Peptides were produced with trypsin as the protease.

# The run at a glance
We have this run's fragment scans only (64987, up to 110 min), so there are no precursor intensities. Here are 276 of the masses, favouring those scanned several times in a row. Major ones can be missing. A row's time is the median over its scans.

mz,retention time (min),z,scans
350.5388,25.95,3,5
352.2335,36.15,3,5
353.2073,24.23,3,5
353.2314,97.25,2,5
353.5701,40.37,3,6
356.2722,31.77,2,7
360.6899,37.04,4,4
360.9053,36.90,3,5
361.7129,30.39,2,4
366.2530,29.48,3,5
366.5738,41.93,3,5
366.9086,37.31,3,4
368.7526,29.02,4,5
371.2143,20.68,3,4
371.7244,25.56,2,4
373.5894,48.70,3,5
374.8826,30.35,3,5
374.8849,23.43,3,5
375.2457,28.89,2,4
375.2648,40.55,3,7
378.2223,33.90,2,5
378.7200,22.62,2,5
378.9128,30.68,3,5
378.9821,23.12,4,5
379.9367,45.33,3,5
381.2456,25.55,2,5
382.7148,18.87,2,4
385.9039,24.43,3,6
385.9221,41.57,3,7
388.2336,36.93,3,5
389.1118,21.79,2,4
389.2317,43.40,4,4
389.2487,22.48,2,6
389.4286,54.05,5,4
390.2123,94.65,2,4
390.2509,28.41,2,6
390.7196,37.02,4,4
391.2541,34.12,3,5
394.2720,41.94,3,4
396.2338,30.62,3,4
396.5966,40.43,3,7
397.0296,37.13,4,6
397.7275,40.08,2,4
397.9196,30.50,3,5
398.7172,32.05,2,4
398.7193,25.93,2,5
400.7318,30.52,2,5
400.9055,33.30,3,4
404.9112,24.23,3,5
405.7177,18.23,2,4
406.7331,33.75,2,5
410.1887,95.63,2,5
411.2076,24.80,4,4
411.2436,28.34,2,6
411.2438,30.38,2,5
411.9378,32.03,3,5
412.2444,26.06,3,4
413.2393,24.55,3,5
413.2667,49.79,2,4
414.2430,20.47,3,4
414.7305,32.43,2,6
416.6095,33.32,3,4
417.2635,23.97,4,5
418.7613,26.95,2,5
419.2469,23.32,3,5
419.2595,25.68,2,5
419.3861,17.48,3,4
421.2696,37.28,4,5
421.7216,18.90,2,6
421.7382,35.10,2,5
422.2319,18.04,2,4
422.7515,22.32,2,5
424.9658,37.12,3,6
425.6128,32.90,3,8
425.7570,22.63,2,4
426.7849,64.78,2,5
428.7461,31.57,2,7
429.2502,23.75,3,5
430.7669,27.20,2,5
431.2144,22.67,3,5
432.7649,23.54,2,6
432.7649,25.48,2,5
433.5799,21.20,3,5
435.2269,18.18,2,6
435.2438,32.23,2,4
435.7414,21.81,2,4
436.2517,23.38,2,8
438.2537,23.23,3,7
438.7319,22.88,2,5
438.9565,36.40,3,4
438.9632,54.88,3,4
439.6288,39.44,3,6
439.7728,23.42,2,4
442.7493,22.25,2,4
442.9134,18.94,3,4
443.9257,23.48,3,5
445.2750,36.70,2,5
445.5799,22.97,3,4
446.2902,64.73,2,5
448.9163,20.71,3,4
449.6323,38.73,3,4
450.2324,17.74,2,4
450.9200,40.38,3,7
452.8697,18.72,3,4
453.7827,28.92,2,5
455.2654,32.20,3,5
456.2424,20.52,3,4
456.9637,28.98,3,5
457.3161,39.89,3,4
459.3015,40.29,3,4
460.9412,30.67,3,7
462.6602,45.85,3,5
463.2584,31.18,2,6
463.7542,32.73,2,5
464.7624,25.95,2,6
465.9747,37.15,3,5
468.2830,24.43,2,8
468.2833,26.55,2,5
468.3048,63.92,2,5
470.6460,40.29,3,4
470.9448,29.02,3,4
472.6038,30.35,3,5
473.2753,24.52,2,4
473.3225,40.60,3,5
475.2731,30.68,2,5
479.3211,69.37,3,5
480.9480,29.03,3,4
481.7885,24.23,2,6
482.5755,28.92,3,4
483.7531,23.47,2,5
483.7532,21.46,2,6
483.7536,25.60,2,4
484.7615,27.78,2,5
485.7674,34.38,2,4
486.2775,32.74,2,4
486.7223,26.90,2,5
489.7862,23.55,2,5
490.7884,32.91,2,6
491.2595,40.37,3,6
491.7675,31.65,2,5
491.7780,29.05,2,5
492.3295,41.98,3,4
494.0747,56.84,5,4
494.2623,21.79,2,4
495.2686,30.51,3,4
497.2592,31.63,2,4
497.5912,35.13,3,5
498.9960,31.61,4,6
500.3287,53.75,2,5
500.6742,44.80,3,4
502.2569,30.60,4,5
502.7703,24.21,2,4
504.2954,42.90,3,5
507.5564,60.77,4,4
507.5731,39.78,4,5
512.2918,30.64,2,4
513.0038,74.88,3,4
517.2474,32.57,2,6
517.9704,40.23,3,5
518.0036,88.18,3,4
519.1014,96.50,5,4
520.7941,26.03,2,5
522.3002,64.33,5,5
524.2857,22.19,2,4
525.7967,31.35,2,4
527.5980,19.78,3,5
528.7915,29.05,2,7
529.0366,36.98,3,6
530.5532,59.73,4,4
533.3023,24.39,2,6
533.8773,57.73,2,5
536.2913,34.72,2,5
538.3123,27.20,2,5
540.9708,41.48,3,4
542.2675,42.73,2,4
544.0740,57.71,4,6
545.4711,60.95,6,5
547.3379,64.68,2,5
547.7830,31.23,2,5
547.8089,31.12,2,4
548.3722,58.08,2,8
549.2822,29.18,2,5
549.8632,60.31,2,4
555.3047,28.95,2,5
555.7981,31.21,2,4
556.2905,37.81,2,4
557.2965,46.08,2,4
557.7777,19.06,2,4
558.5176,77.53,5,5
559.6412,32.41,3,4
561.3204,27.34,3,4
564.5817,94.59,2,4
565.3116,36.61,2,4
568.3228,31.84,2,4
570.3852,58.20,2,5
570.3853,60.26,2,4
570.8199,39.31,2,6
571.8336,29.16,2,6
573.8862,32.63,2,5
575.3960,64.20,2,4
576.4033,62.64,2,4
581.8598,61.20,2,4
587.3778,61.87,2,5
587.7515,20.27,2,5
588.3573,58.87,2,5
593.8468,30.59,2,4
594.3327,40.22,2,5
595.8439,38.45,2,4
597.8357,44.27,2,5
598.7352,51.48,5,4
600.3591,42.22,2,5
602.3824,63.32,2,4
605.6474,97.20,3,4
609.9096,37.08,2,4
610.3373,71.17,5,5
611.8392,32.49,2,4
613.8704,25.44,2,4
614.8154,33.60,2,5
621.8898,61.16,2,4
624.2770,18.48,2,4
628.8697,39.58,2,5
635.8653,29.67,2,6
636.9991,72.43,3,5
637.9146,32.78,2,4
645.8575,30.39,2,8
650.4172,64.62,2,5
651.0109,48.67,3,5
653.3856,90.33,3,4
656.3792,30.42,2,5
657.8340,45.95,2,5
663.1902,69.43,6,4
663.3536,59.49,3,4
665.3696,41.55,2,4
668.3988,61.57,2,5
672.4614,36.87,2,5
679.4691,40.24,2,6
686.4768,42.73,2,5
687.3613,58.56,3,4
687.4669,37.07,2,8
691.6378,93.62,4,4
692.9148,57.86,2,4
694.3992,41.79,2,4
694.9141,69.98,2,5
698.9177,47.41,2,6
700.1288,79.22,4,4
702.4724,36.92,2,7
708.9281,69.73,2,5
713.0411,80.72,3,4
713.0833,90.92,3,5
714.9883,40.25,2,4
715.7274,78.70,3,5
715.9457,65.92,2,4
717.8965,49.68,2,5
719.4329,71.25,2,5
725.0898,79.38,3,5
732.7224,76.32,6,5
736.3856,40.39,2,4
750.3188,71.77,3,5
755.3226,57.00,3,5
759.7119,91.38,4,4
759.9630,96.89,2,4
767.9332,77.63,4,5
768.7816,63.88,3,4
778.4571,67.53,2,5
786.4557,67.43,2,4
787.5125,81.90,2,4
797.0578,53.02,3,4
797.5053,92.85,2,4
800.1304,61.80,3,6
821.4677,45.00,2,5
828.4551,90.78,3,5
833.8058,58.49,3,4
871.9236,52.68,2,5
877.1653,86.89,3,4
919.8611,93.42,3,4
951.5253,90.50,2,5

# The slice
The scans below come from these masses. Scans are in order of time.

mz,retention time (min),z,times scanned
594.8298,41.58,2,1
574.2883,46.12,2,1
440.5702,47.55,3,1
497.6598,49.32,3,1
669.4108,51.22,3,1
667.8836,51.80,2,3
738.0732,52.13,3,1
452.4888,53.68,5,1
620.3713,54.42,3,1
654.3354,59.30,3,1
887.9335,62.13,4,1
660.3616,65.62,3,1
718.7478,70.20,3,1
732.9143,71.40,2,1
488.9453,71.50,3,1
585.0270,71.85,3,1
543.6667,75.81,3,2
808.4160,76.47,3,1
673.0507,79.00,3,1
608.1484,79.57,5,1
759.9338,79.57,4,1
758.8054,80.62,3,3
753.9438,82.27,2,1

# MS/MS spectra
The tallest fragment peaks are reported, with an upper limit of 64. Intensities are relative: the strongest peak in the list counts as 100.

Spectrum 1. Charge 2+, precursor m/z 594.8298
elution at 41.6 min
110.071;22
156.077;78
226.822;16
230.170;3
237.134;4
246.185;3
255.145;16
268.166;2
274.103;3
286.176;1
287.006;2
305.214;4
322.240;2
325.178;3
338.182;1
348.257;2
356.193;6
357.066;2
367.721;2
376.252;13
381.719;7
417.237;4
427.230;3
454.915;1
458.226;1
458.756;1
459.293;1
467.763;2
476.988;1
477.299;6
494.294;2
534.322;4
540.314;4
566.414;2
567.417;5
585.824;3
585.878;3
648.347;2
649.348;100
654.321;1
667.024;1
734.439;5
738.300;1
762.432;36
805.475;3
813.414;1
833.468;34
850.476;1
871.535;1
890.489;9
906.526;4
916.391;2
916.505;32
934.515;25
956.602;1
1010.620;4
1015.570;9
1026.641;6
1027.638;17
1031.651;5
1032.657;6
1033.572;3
Shortlist: {"[+304.2071]-ATGDIATVH": "99%"}
Marked peaks:
| m/z | ion |
|---|---|
| 110.07 | imm H |
| 156.08 | y1 |
| 237.13 | y2-H2O |
| 255.15 | y2 |
| 268.17 | int. IAT-H2O |
| 274.10 | int. TGD |
| 286.18 | int. IAT |
| 305.21 | cleaved tag |
| 338.18 | y3-H2O |
| 348.26 | a1 |
| 356.19 | y3 |
| 376.25 | b1 |
| 427.23 | y4 |
| 459.29 | b2-H2O |
| 477.30 | b2 |
| 534.32 | b3 |
| 540.31 | y5 |
| 585.82 | p-H2O++ |
| 649.35 | b4 |
| 734.44 | a5 |
| 762.43 | b5 |
| 805.48 | a6 |
| 813.41 | y8 |
| 833.47 | b6 |
| 906.53 | a7 |
| 916.51 | b7-H2O |
| 934.52 | b7 |
| 1015.57 | b8-H2O |

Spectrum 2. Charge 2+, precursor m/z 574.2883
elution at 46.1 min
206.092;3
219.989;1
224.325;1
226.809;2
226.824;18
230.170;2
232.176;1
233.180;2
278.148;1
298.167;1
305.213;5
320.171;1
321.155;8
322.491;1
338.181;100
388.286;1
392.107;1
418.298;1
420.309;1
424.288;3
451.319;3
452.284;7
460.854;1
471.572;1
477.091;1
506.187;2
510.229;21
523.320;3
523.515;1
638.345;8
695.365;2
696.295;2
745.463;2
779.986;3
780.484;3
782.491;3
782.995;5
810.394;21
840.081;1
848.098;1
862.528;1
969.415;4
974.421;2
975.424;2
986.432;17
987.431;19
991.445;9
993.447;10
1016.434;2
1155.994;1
Shortlist: {"[+304.2071]-FADGDYR": "90%"}
Marked peaks:
| m/z | ion |
|---|---|
| 305.21 | cleaved tag |
| 320.17 | y2-H2O |
| 321.16 | y2-NH3 |
| 338.18 | y2 |
| 424.29 | a1 |
| 452.28 | b1 |
| 510.23 | y4 |
| 523.32 | b2 |
| 638.35 | b3 |
| 695.37 | b4 |
| 696.30 | y6 |
| 810.39 | b5 |

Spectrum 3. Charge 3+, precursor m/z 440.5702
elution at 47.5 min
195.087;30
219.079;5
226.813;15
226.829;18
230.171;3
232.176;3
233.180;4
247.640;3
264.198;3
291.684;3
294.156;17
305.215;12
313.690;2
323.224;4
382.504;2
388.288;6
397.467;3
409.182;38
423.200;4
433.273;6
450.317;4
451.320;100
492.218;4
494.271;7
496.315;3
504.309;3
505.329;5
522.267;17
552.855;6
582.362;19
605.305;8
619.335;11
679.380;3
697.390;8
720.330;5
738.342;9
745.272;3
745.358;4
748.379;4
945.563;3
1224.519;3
Shortlist: {"GHVDLTDMK[+304.2071]": "99%"}
Marked peaks:
| m/z | ion |
|---|---|
| 195.09 | b2 |
| 291.68 | y2++ |
| 294.16 | b3 |
| 305.22 | cleaved tag |
| 409.18 | b4 |
| 451.32 | y1 |
| 494.27 | a5 |
| 522.27 | b5 |
| 582.36 | y2 |
| 605.31 | b6-H2O |
| 679.38 | y3-H2O |
| 697.39 | y3 |
| 720.33 | b7-H2O |
| 738.34 | b7 |

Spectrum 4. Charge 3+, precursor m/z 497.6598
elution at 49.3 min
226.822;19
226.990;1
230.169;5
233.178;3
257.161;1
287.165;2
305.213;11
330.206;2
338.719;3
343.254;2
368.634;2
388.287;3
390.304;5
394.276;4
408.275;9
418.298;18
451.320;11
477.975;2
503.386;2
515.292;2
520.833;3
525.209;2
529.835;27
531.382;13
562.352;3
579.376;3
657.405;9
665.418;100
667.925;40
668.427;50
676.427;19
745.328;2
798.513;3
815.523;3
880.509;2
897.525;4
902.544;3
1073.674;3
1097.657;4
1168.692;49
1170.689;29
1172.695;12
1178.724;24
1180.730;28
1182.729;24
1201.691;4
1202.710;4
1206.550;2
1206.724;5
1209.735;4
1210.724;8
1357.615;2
Shortlist: {"[+304.2071]-LLQRPQK[+304.2071]": "98%"}
Marked peaks:
| m/z | ion |
|---|---|
| 305.21 | cleaved tag |
| 330.21 | y3-NH3++ |
| 338.72 | y3++ |
| 390.30 | a1 |
| 408.28 | b4++ |
| 418.30 | b1 |
| 451.32 | y1 |
| 503.39 | a2 |
| 520.83 | b6++ |
| 531.38 | b2 |
| 562.35 | y2-NH3 |
| 579.38 | y2 |
| 676.43 | y3 |
| 798.51 | b4-NH3 |
| 1073.67 | y6 |

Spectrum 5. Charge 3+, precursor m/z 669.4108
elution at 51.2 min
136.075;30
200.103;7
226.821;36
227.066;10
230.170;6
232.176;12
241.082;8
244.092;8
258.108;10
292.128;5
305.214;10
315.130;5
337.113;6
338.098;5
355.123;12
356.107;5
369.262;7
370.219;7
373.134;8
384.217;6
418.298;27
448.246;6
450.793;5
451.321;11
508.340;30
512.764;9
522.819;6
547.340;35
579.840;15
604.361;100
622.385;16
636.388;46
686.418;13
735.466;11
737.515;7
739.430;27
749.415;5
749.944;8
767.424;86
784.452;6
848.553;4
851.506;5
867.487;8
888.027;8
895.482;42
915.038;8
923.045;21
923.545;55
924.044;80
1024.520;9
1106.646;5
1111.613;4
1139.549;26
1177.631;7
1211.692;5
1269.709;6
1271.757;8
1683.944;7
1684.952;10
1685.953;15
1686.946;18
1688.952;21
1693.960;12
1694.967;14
Shortlist: {"[+304.2071]-K[+304.2071]YGSGGLVQGK[+304.2071]": "99%"}
Marked peaks:
| m/z | ion |
|---|---|
| 136.08 | imm Y |
| 305.21 | cleaved tag |
| 369.26 | b1++ |
| 450.79 | b2++ |
| 451.32 | y1 |
| 508.34 | y2 |
| 522.82 | b4++ |
| 579.84 | b6++ |
| 735.47 | y4 |
| 737.52 | b1 |
| 749.94 | b9++ |
| 848.55 | y5 |
| 1106.65 | y9 |
| 1269.71 | y10 |
| 1271.76 | b7 |

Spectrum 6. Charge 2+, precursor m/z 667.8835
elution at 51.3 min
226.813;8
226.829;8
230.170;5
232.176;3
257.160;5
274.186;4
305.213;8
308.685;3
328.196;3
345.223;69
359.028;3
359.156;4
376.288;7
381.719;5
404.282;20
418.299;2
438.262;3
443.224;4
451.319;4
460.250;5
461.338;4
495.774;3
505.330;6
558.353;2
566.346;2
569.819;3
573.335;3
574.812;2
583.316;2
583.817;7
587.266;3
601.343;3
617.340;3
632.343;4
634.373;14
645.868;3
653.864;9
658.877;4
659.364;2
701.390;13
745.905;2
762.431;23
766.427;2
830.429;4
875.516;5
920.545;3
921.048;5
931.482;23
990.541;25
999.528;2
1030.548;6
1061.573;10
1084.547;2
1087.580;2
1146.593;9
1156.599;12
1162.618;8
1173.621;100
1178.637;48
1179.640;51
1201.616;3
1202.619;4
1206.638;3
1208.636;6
Shortlist: {"[+304.2071]-VTEQIDAVR": "99%"}
Marked peaks:
| m/z | ion |
|---|---|
| 257.16 | y2-NH3 |
| 274.19 | y2 |
| 305.21 | cleaved tag |
| 328.20 | y3-NH3 |
| 345.22 | y3 |
| 359.16 | int. TEQ |
| 376.29 | a1 |
| 404.28 | b1 |
| 443.22 | y4-NH3 |
| 460.25 | y4 |
| 505.33 | b2 |
| 573.34 | y5 |
| 634.37 | b3 |
| 658.88 | p-H2O++ |
| 659.36 | p-NH3++ |
| 701.39 | y6 |
| 762.43 | b4 |
| 830.43 | y7 |
| 875.52 | b5 |
| 931.48 | y8 |
| 990.54 | b6 |
| 1061.57 | b7 |

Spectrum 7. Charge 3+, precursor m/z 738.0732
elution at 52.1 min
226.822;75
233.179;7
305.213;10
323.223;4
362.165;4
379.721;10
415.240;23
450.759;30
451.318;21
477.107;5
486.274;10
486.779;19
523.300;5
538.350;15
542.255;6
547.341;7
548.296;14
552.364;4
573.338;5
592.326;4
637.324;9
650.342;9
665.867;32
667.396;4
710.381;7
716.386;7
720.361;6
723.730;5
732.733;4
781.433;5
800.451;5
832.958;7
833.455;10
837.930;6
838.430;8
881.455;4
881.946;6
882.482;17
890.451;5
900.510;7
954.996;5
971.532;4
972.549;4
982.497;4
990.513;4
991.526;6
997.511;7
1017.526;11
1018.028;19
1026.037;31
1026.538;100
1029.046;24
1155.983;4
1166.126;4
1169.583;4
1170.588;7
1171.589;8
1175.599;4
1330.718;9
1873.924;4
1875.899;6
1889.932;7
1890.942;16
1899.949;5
Shortlist: {"[+304.2071]-GGELRVEVADTNESK[+304.2071]": "99%"}
Marked peaks:
| m/z | ion |
|---|---|
| 305.21 | cleaved tag |
| 451.32 | y1 |
| 523.30 | b7++ |
| 538.35 | y2 |
| 548.30 | b3 |
| 665.87 | b10++ |
| 667.40 | y3 |
| 716.39 | b11++ |
| 781.43 | y4 |
| 800.45 | b5-NH3 |
| 832.96 | y12++ |
| 833.46 | y12++ 13C |
| 837.93 | b13++ |
| 838.43 | b13++ 13C |
| 881.46 | b14++ |
| 882.48 | y5 |
| 997.51 | y6 |
| 1330.72 | b10 |

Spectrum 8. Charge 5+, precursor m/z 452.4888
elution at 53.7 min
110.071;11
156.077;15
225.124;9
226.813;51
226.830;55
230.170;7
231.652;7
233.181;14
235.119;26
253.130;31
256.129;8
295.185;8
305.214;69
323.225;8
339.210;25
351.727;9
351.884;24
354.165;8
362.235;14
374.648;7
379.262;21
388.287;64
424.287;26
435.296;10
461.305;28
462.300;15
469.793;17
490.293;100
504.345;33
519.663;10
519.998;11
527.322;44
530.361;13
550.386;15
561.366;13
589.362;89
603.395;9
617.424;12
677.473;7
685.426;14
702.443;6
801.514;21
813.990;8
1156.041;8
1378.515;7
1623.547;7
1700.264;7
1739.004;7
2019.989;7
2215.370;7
Shortlist: {"[+304.2071]-GQVLAK[+304.2071]PGTIK[+304.2071]PH": "99%"}
Marked peaks:
| m/z | ion |
|---|---|
| 110.07 | imm H |
| 156.08 | y1 |
| 235.12 | y2-H2O |
| 253.13 | y2 |
| 256.13 | int. PGT |
| 305.21 | cleaved tag |
| 351.88 | y7+++ |
| 362.24 | b1 |
| 462.30 | a2 |
| 469.79 | y6-H2O++ |
| 490.29 | b2 |
| 519.66 | y9+++ |
| 520.00 | y9+++ 13C |
| 527.32 | y7++ |
| 561.37 | a3 |
| 589.36 | b3 |
| 603.40 | b6++ |
| 685.43 | y3 |
| 702.44 | b4 |
| 801.51 | int. PGTIK[+304.2071] |

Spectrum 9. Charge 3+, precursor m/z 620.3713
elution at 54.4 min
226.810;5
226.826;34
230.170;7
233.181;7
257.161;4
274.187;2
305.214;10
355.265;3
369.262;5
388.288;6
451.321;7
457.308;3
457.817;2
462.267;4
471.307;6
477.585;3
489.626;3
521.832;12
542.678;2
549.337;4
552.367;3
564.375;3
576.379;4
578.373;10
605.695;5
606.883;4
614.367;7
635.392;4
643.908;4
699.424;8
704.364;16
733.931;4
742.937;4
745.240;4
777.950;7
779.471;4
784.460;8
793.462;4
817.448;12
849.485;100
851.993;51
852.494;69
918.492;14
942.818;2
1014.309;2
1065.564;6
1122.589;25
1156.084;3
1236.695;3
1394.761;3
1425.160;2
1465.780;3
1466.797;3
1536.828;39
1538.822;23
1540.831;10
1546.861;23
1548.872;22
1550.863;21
Shortlist: {"[+304.2071]-K[+304.2071]GFTLGGQSTVR": "99%"}
Marked peaks:
| m/z | ion |
|---|---|
| 257.16 | y2-NH3 |
| 274.19 | y2 |
| 305.21 | cleaved tag |
| 369.26 | b1++ |
| 462.27 | y4 |
| 471.31 | b3++ |
| 521.83 | b4++ |
| 578.37 | b5++ |
| 606.88 | b6++ |
| 614.37 | p-H2O+++ |
| 635.39 | b7++ |
| 699.42 | b8++ |
| 704.36 | y7 |
| 733.93 | b9-H2O++ |
| 742.94 | b9++ |
| 784.46 | b10-H2O++ |
| 793.46 | b10++ |
| 817.45 | y8 |
| 918.49 | y9 |
| 1065.56 | y10 |
| 1122.59 | y11 |

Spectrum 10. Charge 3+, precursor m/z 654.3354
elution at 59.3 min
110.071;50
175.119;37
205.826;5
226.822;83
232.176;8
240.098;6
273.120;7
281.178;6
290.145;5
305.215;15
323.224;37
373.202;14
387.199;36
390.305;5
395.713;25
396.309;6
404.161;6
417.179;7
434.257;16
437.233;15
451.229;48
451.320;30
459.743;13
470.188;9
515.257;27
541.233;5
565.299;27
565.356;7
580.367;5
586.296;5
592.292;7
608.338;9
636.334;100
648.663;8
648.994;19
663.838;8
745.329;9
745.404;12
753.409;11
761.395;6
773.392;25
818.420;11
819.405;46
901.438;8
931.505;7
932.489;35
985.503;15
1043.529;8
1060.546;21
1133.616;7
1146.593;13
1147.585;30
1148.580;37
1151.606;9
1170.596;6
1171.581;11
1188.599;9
Shortlist: {"[+304.2071]-EMAHQQIGMEVLN[+0.9840]R": "98%"}
Marked peaks:
| m/z | ion |
|---|---|
| 110.07 | imm H |
| 175.12 | y1 |
| 273.12 | y2-NH3 |
| 290.15 | y2 |
| 305.22 | cleaved tag |
| 387.20 | b4++ |
| 417.18 | int. GMEV |
| 434.26 | b1 |
| 451.23 | b5++ |
| 515.26 | b6++ |
| 565.30 | b2 |
| 586.30 | y10-NH3++ |
| 608.34 | a3 |
| 636.33 | b3 |
| 648.66 | p-NH3+++ |
| 773.39 | b4 |
| 819.41 | y7 |
| 901.44 | b5 |
| 932.49 | y8 |
| 1043.53 | y9-NH3 |
| 1060.55 | y9 |
| 1170.60 | y10-H2O |
| 1171.58 | y10-NH3 |
| 1188.60 | y10 |

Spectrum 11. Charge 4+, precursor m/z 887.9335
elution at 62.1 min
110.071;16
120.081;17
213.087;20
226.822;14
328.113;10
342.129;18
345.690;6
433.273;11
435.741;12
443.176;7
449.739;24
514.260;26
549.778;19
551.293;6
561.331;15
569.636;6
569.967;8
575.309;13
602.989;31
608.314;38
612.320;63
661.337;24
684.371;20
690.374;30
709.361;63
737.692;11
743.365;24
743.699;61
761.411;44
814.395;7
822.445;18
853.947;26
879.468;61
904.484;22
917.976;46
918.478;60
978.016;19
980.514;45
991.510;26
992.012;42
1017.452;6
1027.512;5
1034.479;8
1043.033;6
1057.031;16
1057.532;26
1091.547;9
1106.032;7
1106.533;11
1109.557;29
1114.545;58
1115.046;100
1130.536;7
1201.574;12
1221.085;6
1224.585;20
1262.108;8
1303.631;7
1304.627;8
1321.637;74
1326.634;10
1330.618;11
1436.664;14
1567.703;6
Shortlist: {"[+304.2071]-GAQEAHEAIRPAGNQFMDPDETGLTGTQFR": "99%"}
Marked peaks:
| m/z | ion |
|---|---|
| 110.07 | imm H |
| 120.08 | imm F |
| 213.09 | int. DP |
| 328.11 | int. DPD |
| 342.13 | int. PDE |
| 433.27 | b2 |
| 443.18 | int. PDET |
| 449.74 | b6++ |
| 514.26 | b7++ |
| 549.78 | b8++ |
| 551.29 | y4 |
| 561.33 | b3 |
| 569.64 | b14+++ |
| 569.97 | b14+++ 13C |
| 608.31 | y5 |
| 612.32 | b15+++ |
| 661.34 | b16+++ |
| 684.37 | b10++ |
| 690.37 | b4 |
| 709.36 | y6 |
| 743.37 | b18+++ |
| 743.70 | b18+++ 13C |
| 761.41 | b5 |
| 822.45 | y7 |
| 853.95 | b14++ |
| 879.47 | y8 |
| 917.98 | b15++ |
| 918.48 | b15++ 13C |
| 980.51 | y9 |
| 991.51 | b16++ |
| 992.01 | b16++ 13C |
| 1027.51 | b7 |
| 1057.03 | b17++ |
| 1057.53 | b17++ 13C |
| 1091.55 | y10-H2O |
| 1106.03 | b18-NH3++ |
| 1106.53 | b18-NH3++ 13C |
| 1109.56 | y10 |
| 1114.55 | b18++ |
| 1115.05 | b18++ 13C |
| 1224.59 | y11 |
| 1303.63 | y12-H2O |
| 1304.63 | y12-H2O 13C |
| 1321.64 | y12 |
| 1326.63 | b22-H2O++ |
| 1436.66 | y13 |
| 1567.70 | y14 |

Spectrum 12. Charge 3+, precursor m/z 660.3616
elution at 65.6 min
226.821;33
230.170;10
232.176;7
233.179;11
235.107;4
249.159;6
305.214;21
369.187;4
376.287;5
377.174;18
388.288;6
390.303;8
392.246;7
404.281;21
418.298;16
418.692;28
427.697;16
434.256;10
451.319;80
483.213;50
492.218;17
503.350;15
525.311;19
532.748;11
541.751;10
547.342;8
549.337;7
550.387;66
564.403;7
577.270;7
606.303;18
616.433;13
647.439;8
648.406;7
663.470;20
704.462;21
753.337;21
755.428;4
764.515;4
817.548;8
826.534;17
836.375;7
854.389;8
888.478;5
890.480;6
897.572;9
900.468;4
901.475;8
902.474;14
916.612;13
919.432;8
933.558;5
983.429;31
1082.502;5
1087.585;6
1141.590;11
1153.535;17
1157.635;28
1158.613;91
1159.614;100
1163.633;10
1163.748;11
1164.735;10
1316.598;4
Shortlist: {"[+304.2071]-EGDM[+15.9949]TEVAYIVK[+304.2071]": "99%"}
Marked peaks:
| m/z | ion |
|---|---|
| 305.21 | cleaved tag |
| 434.26 | b1 |
| 451.32 | y1 |
| 550.39 | y2 |
| 606.30 | b3 |
| 663.47 | y3 |
| 753.34 | b4 |
| 826.53 | y4 |
| 836.38 | b5-H2O |
| 854.39 | b5 |
| 897.57 | y5 |
| 919.43 | b6-CH4SO |
| 983.43 | b6 |
| 1082.50 | b7 |
| 1153.54 | b8 |
| 1316.60 | b9 |
Apparently also in the isolation window: [+304.2071]-VVIGPVK[+304.2071], charge 2, m/z 660.45; its peaks: b2 503.35, b3 616.43, y3 647.44, y4 704.46, y5 817.55, y6 916.61

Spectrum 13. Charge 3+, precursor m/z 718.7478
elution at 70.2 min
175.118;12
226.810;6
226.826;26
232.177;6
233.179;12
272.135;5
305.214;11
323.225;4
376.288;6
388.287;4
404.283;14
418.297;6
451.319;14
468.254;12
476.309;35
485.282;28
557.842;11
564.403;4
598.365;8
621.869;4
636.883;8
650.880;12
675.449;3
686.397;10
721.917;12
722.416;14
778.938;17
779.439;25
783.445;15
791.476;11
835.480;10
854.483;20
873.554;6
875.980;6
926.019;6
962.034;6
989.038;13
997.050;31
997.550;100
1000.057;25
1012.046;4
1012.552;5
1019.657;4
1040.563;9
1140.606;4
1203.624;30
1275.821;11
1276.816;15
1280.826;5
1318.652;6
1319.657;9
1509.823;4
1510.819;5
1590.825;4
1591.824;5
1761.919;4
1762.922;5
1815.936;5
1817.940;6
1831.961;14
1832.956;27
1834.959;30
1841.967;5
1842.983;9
Shortlist: {"[+304.2071]-VK[+304.2071]DYWAANLPVNR": "99%"}
Marked peaks:
| m/z | ion |
|---|---|
| 175.12 | y1 |
| 272.14 | y2-NH3 |
| 305.21 | cleaved tag |
| 376.29 | a1 |
| 404.28 | b1 |
| 468.25 | y4-NH3 |
| 476.31 | b3++ |
| 485.28 | y4 |
| 557.84 | b4++ |
| 598.37 | y5 |
| 650.88 | b5++ |
| 686.40 | b6++ |
| 721.92 | b7++ |
| 722.42 | b7++ 13C |
| 778.94 | b8++ |
| 779.44 | b8++ 13C |
| 783.45 | y7 |
| 835.48 | b9++ |
| 854.48 | y8 |
| 875.98 | y12++ |
| 1040.56 | y9 |
| 1203.62 | y10 |
| 1318.65 | y11 |
| 1319.66 | y11 13C |

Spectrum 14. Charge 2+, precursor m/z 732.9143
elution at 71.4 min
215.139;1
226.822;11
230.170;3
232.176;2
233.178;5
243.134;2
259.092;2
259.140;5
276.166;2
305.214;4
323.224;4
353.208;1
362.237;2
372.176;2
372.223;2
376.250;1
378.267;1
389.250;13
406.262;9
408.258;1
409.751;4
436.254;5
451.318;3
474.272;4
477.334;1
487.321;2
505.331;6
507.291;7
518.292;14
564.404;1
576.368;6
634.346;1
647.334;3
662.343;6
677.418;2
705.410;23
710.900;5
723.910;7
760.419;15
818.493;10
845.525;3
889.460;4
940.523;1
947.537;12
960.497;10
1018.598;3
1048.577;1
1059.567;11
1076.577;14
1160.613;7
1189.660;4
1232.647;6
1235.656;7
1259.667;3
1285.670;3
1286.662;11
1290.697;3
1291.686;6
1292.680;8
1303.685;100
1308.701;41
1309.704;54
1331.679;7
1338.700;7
Shortlist: {"[+304.2071]-TVAEIEELTR": "99%"}
Marked peaks:
| m/z | ion |
|---|---|
| 259.14 | y2-NH3 |
| 276.17 | y2 |
| 305.21 | cleaved tag |
| 372.18 | int. EIE |
| 372.22 | y3-NH3 |
| 378.27 | a1 |
| 389.25 | y3 |
| 406.26 | b1 |
| 477.33 | a2 |
| 487.32 | b2-H2O |
| 505.33 | b2 |
| 518.29 | y4 |
| 576.37 | b3 |
| 647.33 | y5 |
| 677.42 | a4 |
| 705.41 | b4 |
| 723.91 | p-H2O++ |
| 760.42 | y6 |
| 818.49 | b5 |
| 889.46 | y7 |
| 947.54 | b6 |
| 960.50 | y8 |
| 1048.58 | a7 |
| 1059.57 | y9 |
| 1076.58 | b7 |
| 1189.66 | b8 |

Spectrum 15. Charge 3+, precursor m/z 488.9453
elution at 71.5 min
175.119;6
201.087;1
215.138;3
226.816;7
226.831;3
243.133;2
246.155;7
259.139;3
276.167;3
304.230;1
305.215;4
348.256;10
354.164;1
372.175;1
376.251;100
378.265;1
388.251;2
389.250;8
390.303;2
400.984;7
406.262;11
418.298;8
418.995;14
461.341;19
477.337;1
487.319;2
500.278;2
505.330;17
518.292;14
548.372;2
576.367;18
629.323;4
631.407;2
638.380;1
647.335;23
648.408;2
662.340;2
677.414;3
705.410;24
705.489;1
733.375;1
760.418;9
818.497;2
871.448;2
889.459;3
The same neutral mass as scan 14, in a different charge state and at about the same time. Recurring here: that scan's b4, b5, y2, y3, y4, y5, y6 and y7.
Shortlist: {"[+304.2071]-TVAEIEELTR": "99%"}
Marked peaks:
| m/z | ion |
|---|---|
| 175.12 | y1 |
| 201.09 | int. AE |
| 215.14 | int. LT |
| 243.13 | int. EI |
| 259.14 | y2-NH3 |
| 276.17 | y2 |
| 305.22 | cleaved tag |
| 354.16 | int. EIE-H2O |
| 372.18 | int. EIE |
| 378.27 | a1 |
| 389.25 | y3 |
| 406.26 | b1 |
| 477.34 | a2 |
| 487.32 | b2-H2O |
| 500.28 | y4-H2O |
| 505.33 | b2 |
| 518.29 | y4 |
| 548.37 | a3 |
| 576.37 | b3 |
| 629.32 | y5-H2O |
| 647.34 | y5 |
| 677.41 | a4 |
| 705.41 | b4 |
| 760.42 | y6 |
| 818.50 | b5 |
| 871.45 | y7-H2O |
| 889.46 | y7 |

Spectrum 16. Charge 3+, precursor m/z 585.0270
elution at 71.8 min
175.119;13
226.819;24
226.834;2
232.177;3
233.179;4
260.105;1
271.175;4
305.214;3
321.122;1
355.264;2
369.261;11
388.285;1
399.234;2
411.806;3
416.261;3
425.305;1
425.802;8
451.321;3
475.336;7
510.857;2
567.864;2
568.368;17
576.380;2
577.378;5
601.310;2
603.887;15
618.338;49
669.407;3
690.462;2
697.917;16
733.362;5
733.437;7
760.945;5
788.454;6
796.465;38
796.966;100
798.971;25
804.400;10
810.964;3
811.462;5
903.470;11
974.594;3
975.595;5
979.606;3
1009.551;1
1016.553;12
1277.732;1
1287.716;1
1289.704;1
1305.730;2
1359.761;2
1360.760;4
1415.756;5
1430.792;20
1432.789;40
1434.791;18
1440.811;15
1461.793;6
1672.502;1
Shortlist: {"[+304.2071]-K[+304.2071]IVADAMGALR": "99%"}
Marked peaks:
| m/z | ion |
|---|---|
| 175.12 | y1 |
| 260.11 | int. AMG |
| 271.18 | y2-NH3 |
| 305.21 | cleaved tag |
| 369.26 | b1++ |
| 399.23 | y4-NH3 |
| 416.26 | y4 |
| 425.80 | b2++ |
| 475.34 | b3++ |
| 510.86 | b4++ |
| 568.37 | b5++ |
| 601.31 | y6-NH3 |
| 603.89 | b6++ |
| 618.34 | y6 |
| 669.41 | b7++ |
| 697.92 | b8++ |
| 733.36 | y7 |
| 733.44 | b9++ |
| 804.40 | y8 |
| 903.47 | y9 |
| 1016.55 | y10 |

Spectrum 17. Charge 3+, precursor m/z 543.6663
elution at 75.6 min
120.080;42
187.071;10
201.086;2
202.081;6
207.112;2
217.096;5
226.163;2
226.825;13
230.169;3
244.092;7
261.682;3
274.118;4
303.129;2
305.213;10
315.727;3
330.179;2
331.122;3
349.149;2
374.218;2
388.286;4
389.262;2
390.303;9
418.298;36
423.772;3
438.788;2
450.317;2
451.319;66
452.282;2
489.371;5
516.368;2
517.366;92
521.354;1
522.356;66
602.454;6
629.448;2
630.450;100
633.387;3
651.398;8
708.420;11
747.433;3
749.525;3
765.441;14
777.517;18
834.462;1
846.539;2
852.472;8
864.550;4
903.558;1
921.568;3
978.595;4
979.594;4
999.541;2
Shortlist: {"[+304.2071]-IVIFSGGEAK[+304.2071]": "99%"}
Marked peaks:
| m/z | ion |
|---|---|
| 120.08 | imm F |
| 187.07 | int. GE |
| 201.09 | int. EA |
| 202.08 | int. SGG |
| 226.16 | y1++ |
| 244.09 | int. GGE |
| 261.68 | y2++ |
| 305.21 | cleaved tag |
| 331.12 | int. SGGE |
| 349.15 | int. FSGG |
| 374.22 | y5-H2O++ |
| 390.30 | a1 |
| 418.30 | b1 |
| 451.32 | y1 |
| 489.37 | a2 |
| 517.37 | b2 |
| 522.36 | y2 |
| 602.45 | a3 |
| 630.45 | b3 |
| 633.39 | y3-H2O |
| 651.40 | y3 |
| 708.42 | y4 |
| 747.43 | y5-H2O |
| 749.53 | a4 |
| 765.44 | y5 |
| 777.52 | b4 |
| 834.46 | y6-H2O |
| 846.54 | b5-H2O |
| 852.47 | y6 |
| 864.55 | b5 |
| 903.56 | b6-H2O |
| 921.57 | b6 |
| 978.60 | b7 |
| 979.59 | b7 13C |
| 999.54 | y7 |

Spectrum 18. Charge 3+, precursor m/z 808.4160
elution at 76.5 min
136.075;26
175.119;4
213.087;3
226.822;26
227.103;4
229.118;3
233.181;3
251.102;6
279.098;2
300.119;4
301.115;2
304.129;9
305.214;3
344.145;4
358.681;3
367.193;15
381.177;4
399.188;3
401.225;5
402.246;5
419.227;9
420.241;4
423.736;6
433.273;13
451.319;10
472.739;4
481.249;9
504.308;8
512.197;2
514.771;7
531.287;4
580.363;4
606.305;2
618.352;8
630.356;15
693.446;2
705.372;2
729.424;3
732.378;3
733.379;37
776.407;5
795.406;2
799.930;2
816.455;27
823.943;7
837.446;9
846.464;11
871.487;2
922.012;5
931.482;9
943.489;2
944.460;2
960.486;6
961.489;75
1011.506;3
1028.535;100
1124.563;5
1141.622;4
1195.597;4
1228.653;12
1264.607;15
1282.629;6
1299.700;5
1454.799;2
Shortlist: {"[+304.2071]-QANDLDYASLPDSVVEQVR": "99%"}
Marked peaks:
| m/z | ion |
|---|---|
| 136.08 | imm Y |
| 175.12 | y1 |
| 213.09 | int. PD |
| 229.12 | int. DL |
| 251.10 | int. DY-CO |
| 279.10 | int. DY |
| 300.12 | int. PDS |
| 301.12 | int. AND |
| 305.21 | cleaved tag |
| 344.15 | int. DLD |
| 399.19 | int. PDSV |
| 402.25 | y3 |
| 433.27 | b1 |
| 504.31 | b2 |
| 514.77 | y9++ |
| 531.29 | y4 |
| 618.35 | b3 |
| 630.36 | y5 |
| 729.42 | y6 |
| 733.38 | b4 |
| 816.46 | y7 |
| 846.46 | b5 |
| 931.48 | y8 |
| 944.46 | b6-NH3 |
| 961.49 | b6 |
| 1011.51 | y9-NH3 |
| 1028.54 | y9 |
| 1124.56 | b7 |
| 1141.62 | y10 |
| 1195.60 | b8 |
| 1228.65 | y11 |
| 1264.61 | b9-H2O |
| 1282.63 | b9 |
| 1299.70 | y12 |

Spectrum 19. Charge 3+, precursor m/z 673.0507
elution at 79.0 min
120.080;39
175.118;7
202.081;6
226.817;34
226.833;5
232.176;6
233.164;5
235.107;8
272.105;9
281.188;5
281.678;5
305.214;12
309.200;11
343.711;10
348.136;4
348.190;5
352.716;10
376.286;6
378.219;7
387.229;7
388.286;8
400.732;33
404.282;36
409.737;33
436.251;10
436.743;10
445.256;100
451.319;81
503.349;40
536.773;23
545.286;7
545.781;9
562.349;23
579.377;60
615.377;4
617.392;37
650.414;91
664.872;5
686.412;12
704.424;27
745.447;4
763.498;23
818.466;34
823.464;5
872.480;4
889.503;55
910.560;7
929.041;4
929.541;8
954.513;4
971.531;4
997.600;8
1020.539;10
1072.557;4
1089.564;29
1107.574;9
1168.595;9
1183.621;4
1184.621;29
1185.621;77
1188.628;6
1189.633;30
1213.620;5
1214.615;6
Shortlist: {"[+304.2071]-VVNSNAMSFLAQK[+304.2071]": "99%"}
Marked peaks:
| m/z | ion |
|---|---|
| 120.08 | imm F |
| 202.08 | int. NS |
| 235.11 | int. SF |
| 281.68 | y2-NH3++ |
| 305.21 | cleaved tag |
| 348.19 | int. SFL |
| 376.29 | a1 |
| 404.28 | b1 |
| 451.32 | y1 |
| 503.35 | b2 |
| 562.35 | y2-NH3 |
| 579.38 | y2 |
| 617.39 | b3 |
| 650.41 | y3 |
| 686.41 | b4-H2O |
| 704.42 | b4 |
| 763.50 | y4 |
| 818.47 | b5 |
| 872.48 | b6-NH3 |
| 889.50 | b6 |
| 910.56 | y5 |
| 997.60 | y6 |
| 1020.54 | b7 |
| 1089.56 | b8-H2O |
| 1107.57 | b8 |

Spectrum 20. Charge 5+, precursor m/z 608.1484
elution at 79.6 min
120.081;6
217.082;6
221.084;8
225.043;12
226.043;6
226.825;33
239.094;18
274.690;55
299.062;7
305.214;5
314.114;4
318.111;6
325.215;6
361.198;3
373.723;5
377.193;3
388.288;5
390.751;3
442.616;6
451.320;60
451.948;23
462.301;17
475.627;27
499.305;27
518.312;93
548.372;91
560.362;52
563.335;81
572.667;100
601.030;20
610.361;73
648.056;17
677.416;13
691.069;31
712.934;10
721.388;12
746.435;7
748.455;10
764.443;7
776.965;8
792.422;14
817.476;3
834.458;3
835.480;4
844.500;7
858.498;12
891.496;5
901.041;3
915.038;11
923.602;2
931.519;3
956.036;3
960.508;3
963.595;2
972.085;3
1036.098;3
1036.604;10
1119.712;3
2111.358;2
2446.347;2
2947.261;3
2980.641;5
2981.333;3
Shortlist: {"[+304.2071]-WK[+304.2071]PVPHAAGYIIEMADTPK[+304.2071]": "99%"}
Marked peaks:
| m/z | ion |
|---|---|
| 217.08 | int. DT |
| 274.69 | y2++ |
| 305.21 | cleaved tag |
| 318.11 | int. MAD |
| 325.22 | y3++ |
| 373.72 | y4-H2O++ |
| 377.19 | int. PHAA |
| 451.32 | y1 |
| 451.95 | b6+++ |
| 462.30 | b2++ |
| 475.63 | b7+++ |
| 499.31 | b8+++ |
| 518.31 | b9+++ |
| 548.37 | y2 |
| 560.36 | b4++ |
| 572.67 | b10+++ |
| 610.36 | b11+++ |
| 648.06 | b12+++ |
| 677.42 | b6++ |
| 691.07 | b13+++ |
| 712.93 | b7++ |
| 746.44 | y4-H2O |
| 748.46 | b8++ |
| 764.44 | y4 |
| 776.97 | b9++ |
| 817.48 | y5-H2O |
| 835.48 | y5 |
| 858.50 | b10++ |
| 915.04 | b11++ |
| 923.60 | b2 |
| 1036.10 | b13++ |
| 1119.71 | b4 |

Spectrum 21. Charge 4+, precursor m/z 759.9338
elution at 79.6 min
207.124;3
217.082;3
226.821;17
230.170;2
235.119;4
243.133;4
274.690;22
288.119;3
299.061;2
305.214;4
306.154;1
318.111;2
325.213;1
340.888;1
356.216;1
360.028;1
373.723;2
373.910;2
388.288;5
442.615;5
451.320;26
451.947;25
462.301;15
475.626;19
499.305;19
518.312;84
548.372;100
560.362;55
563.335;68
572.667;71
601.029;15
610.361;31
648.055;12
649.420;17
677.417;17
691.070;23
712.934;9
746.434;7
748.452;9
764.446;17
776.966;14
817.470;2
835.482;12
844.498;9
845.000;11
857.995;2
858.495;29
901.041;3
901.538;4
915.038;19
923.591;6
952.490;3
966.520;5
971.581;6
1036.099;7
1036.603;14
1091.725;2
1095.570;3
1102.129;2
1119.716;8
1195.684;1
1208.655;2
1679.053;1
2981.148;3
Same neutral mass as scan 20, at another charge and at about the same time. The peaks in common include scan 20's b13++, b13+++, y1, y2, y2++, y3++, y4 and y5.
Shortlist: {"[+304.2071]-WK[+304.2071]PVPHAAGYIIEMADTPK[+304.2071]": "99%"}
Marked peaks:
| m/z | ion |
|---|---|
| 207.12 | int. PH-CO |
| 217.08 | int. DT |
| 235.12 | int. PH |
| 243.13 | int. IE |
| 274.69 | y2++ |
| 288.12 | int. ADT |
| 305.21 | cleaved tag |
| 306.15 | int. PHA |
| 318.11 | int. MAD |
| 325.21 | y3++ |
| 356.22 | int. IIE |
| 373.72 | y4-H2O++ |
| 451.32 | y1 |
| 451.95 | b6+++ |
| 462.30 | b2++ |
| 475.63 | b7+++ |
| 499.31 | b8+++ |
| 518.31 | b9+++ |
| 548.37 | y2 |
| 560.36 | b4++ |
| 572.67 | b10+++ |
| 610.36 | b11+++ |
| 648.06 | b12+++ |
| 649.42 | y3 |
| 677.42 | b6++ |
| 691.07 | b13+++ |
| 712.93 | b7++ |
| 746.43 | y4-H2O |
| 748.45 | b8++ |
| 764.45 | y4 |
| 776.97 | b9++ |
| 817.47 | y5-H2O |
| 835.48 | y5 |
| 858.50 | b10++ |
| 915.04 | b11++ |
| 923.59 | b2 |
| 966.52 | y6 |
| 971.58 | b12++ |
| 1036.10 | b13++ |
| 1036.60 | b13++ 13C |
| 1091.73 | a4 |
| 1095.57 | y7 |
| 1119.72 | b4 |
| 1208.66 | y8 |

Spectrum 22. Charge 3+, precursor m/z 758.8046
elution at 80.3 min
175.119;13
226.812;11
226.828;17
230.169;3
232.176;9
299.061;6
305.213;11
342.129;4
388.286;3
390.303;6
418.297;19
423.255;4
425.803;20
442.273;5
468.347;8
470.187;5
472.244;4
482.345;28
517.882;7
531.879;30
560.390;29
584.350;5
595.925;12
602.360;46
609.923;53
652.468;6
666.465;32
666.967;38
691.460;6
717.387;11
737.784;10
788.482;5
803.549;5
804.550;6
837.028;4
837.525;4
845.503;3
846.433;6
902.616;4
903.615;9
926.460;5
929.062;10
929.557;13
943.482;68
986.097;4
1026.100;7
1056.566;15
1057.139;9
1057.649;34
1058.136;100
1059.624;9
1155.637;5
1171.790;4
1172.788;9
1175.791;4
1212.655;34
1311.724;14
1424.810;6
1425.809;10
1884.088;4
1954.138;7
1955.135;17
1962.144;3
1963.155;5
Shortlist: {"[+304.2071]-IK[+304.2071]LVGVIPEDQSVLR": "99%"}
Marked peaks:
| m/z | ion |
|---|---|
| 175.12 | y1 |
| 305.21 | cleaved tag |
| 342.13 | int. PED |
| 390.30 | a1 |
| 418.30 | b1 |
| 425.80 | b2++ |
| 470.19 | int. PEDQ |
| 472.24 | y8++ |
| 482.35 | b3++ |
| 531.88 | b4++ |
| 560.39 | b5++ |
| 584.35 | y5-H2O |
| 602.36 | y5 |
| 609.92 | b6++ |
| 666.47 | b7++ |
| 666.97 | b7++ 13C |
| 717.39 | y6 |
| 837.03 | b10++ |
| 837.53 | b10++ 13C |
| 846.43 | y7 |
| 926.46 | y8-NH3 |
| 929.06 | y14++ |
| 929.56 | y14++ 13C |
| 943.48 | y8 |
| 1056.57 | y9 |
| 1155.64 | y10 |
| 1212.66 | y11 |
| 1311.72 | y12 |
| 1424.81 | y13 |
| 1425.81 | y13 13C |

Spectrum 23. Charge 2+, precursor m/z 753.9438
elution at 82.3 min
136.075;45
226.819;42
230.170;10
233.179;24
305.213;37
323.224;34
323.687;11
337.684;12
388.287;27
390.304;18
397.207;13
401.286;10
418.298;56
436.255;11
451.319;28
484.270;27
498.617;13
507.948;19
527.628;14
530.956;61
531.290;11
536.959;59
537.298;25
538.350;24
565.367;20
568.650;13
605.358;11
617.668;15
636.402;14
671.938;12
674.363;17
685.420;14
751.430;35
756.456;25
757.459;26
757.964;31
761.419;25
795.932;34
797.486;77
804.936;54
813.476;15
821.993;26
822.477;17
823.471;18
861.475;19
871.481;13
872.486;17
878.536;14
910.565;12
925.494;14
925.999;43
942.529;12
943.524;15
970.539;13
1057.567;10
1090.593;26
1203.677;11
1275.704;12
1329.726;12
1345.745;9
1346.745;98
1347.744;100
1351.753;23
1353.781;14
Shortlist: {"[+304.2071]-LFADAFSK[+304.2071]": "99%"}
Marked peaks:
| m/z | ion |
|---|---|
| 305.21 | cleaved tag |
| 390.30 | a1 |
| 418.30 | b1 |
| 451.32 | y1 |
| 538.35 | y2 |
| 565.37 | b2 |
| 636.40 | b3 |
| 685.42 | y3 |
| 751.43 | b4 |
| 756.46 | y4 |
| 871.48 | y5 |
| 925.49 | y6-NH3 |
| 942.53 | y6 |

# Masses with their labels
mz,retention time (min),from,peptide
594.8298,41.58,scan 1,[+304.2071]-ATGDIATVH
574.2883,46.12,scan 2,[+304.2071]-FADGDYR
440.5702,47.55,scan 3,GHVDLTDMK[+304.2071]
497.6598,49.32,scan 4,[+304.2071]-LLQRPQK[+304.2071]
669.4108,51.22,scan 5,[+304.2071]-K[+304.2071]YGSGGLVQGK[+304.2071]
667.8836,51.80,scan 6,[+304.2071]-VTEQIDAVR
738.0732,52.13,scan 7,[+304.2071]-GGELRVEVADTNESK[+304.2071]
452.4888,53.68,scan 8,[+304.2071]-GQVLAK[+304.2071]PGTIK[+304.2071]PH
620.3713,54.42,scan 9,[+304.2071]-K[+304.2071]GFTLGGQSTVR
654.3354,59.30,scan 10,[+304.2071]-EMAHQQIGMEVLN[+0.9840]R
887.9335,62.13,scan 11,[+304.2071]-GAQEAHEAIRPAGNQFMDPDETGLTGTQFR
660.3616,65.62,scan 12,[+304.2071]-EGDM[+15.9949]TEVAYIVK[+304.2071]
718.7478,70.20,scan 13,[+304.2071]-VK[+304.2071]DYWAANLPVNR
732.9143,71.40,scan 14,[+304.2071]-TVAEIEELTR
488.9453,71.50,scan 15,[+304.2071]-TVAEIEELTR
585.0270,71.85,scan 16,[+304.2071]-K[+304.2071]IVADAMGALR
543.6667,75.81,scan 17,[+304.2071]-IVIFSGGEAK[+304.2071]
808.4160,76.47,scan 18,[+304.2071]-QANDLDYASLPDSVVEQVR
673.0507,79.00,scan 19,[+304.2071]-VVNSNAMSFLAQK[+304.2071]
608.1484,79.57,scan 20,[+304.2071]-WK[+304.2071]PVPHAAGYIIEMADTPK[+304.2071]
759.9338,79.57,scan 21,[+304.2071]-WK[+304.2071]PVPHAAGYIIEMADTPK[+304.2071]
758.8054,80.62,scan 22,[+304.2071]-IK[+304.2071]LVGVIPEDQSVLR
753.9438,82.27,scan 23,[+304.2071]-LFADAFSK[+304.2071]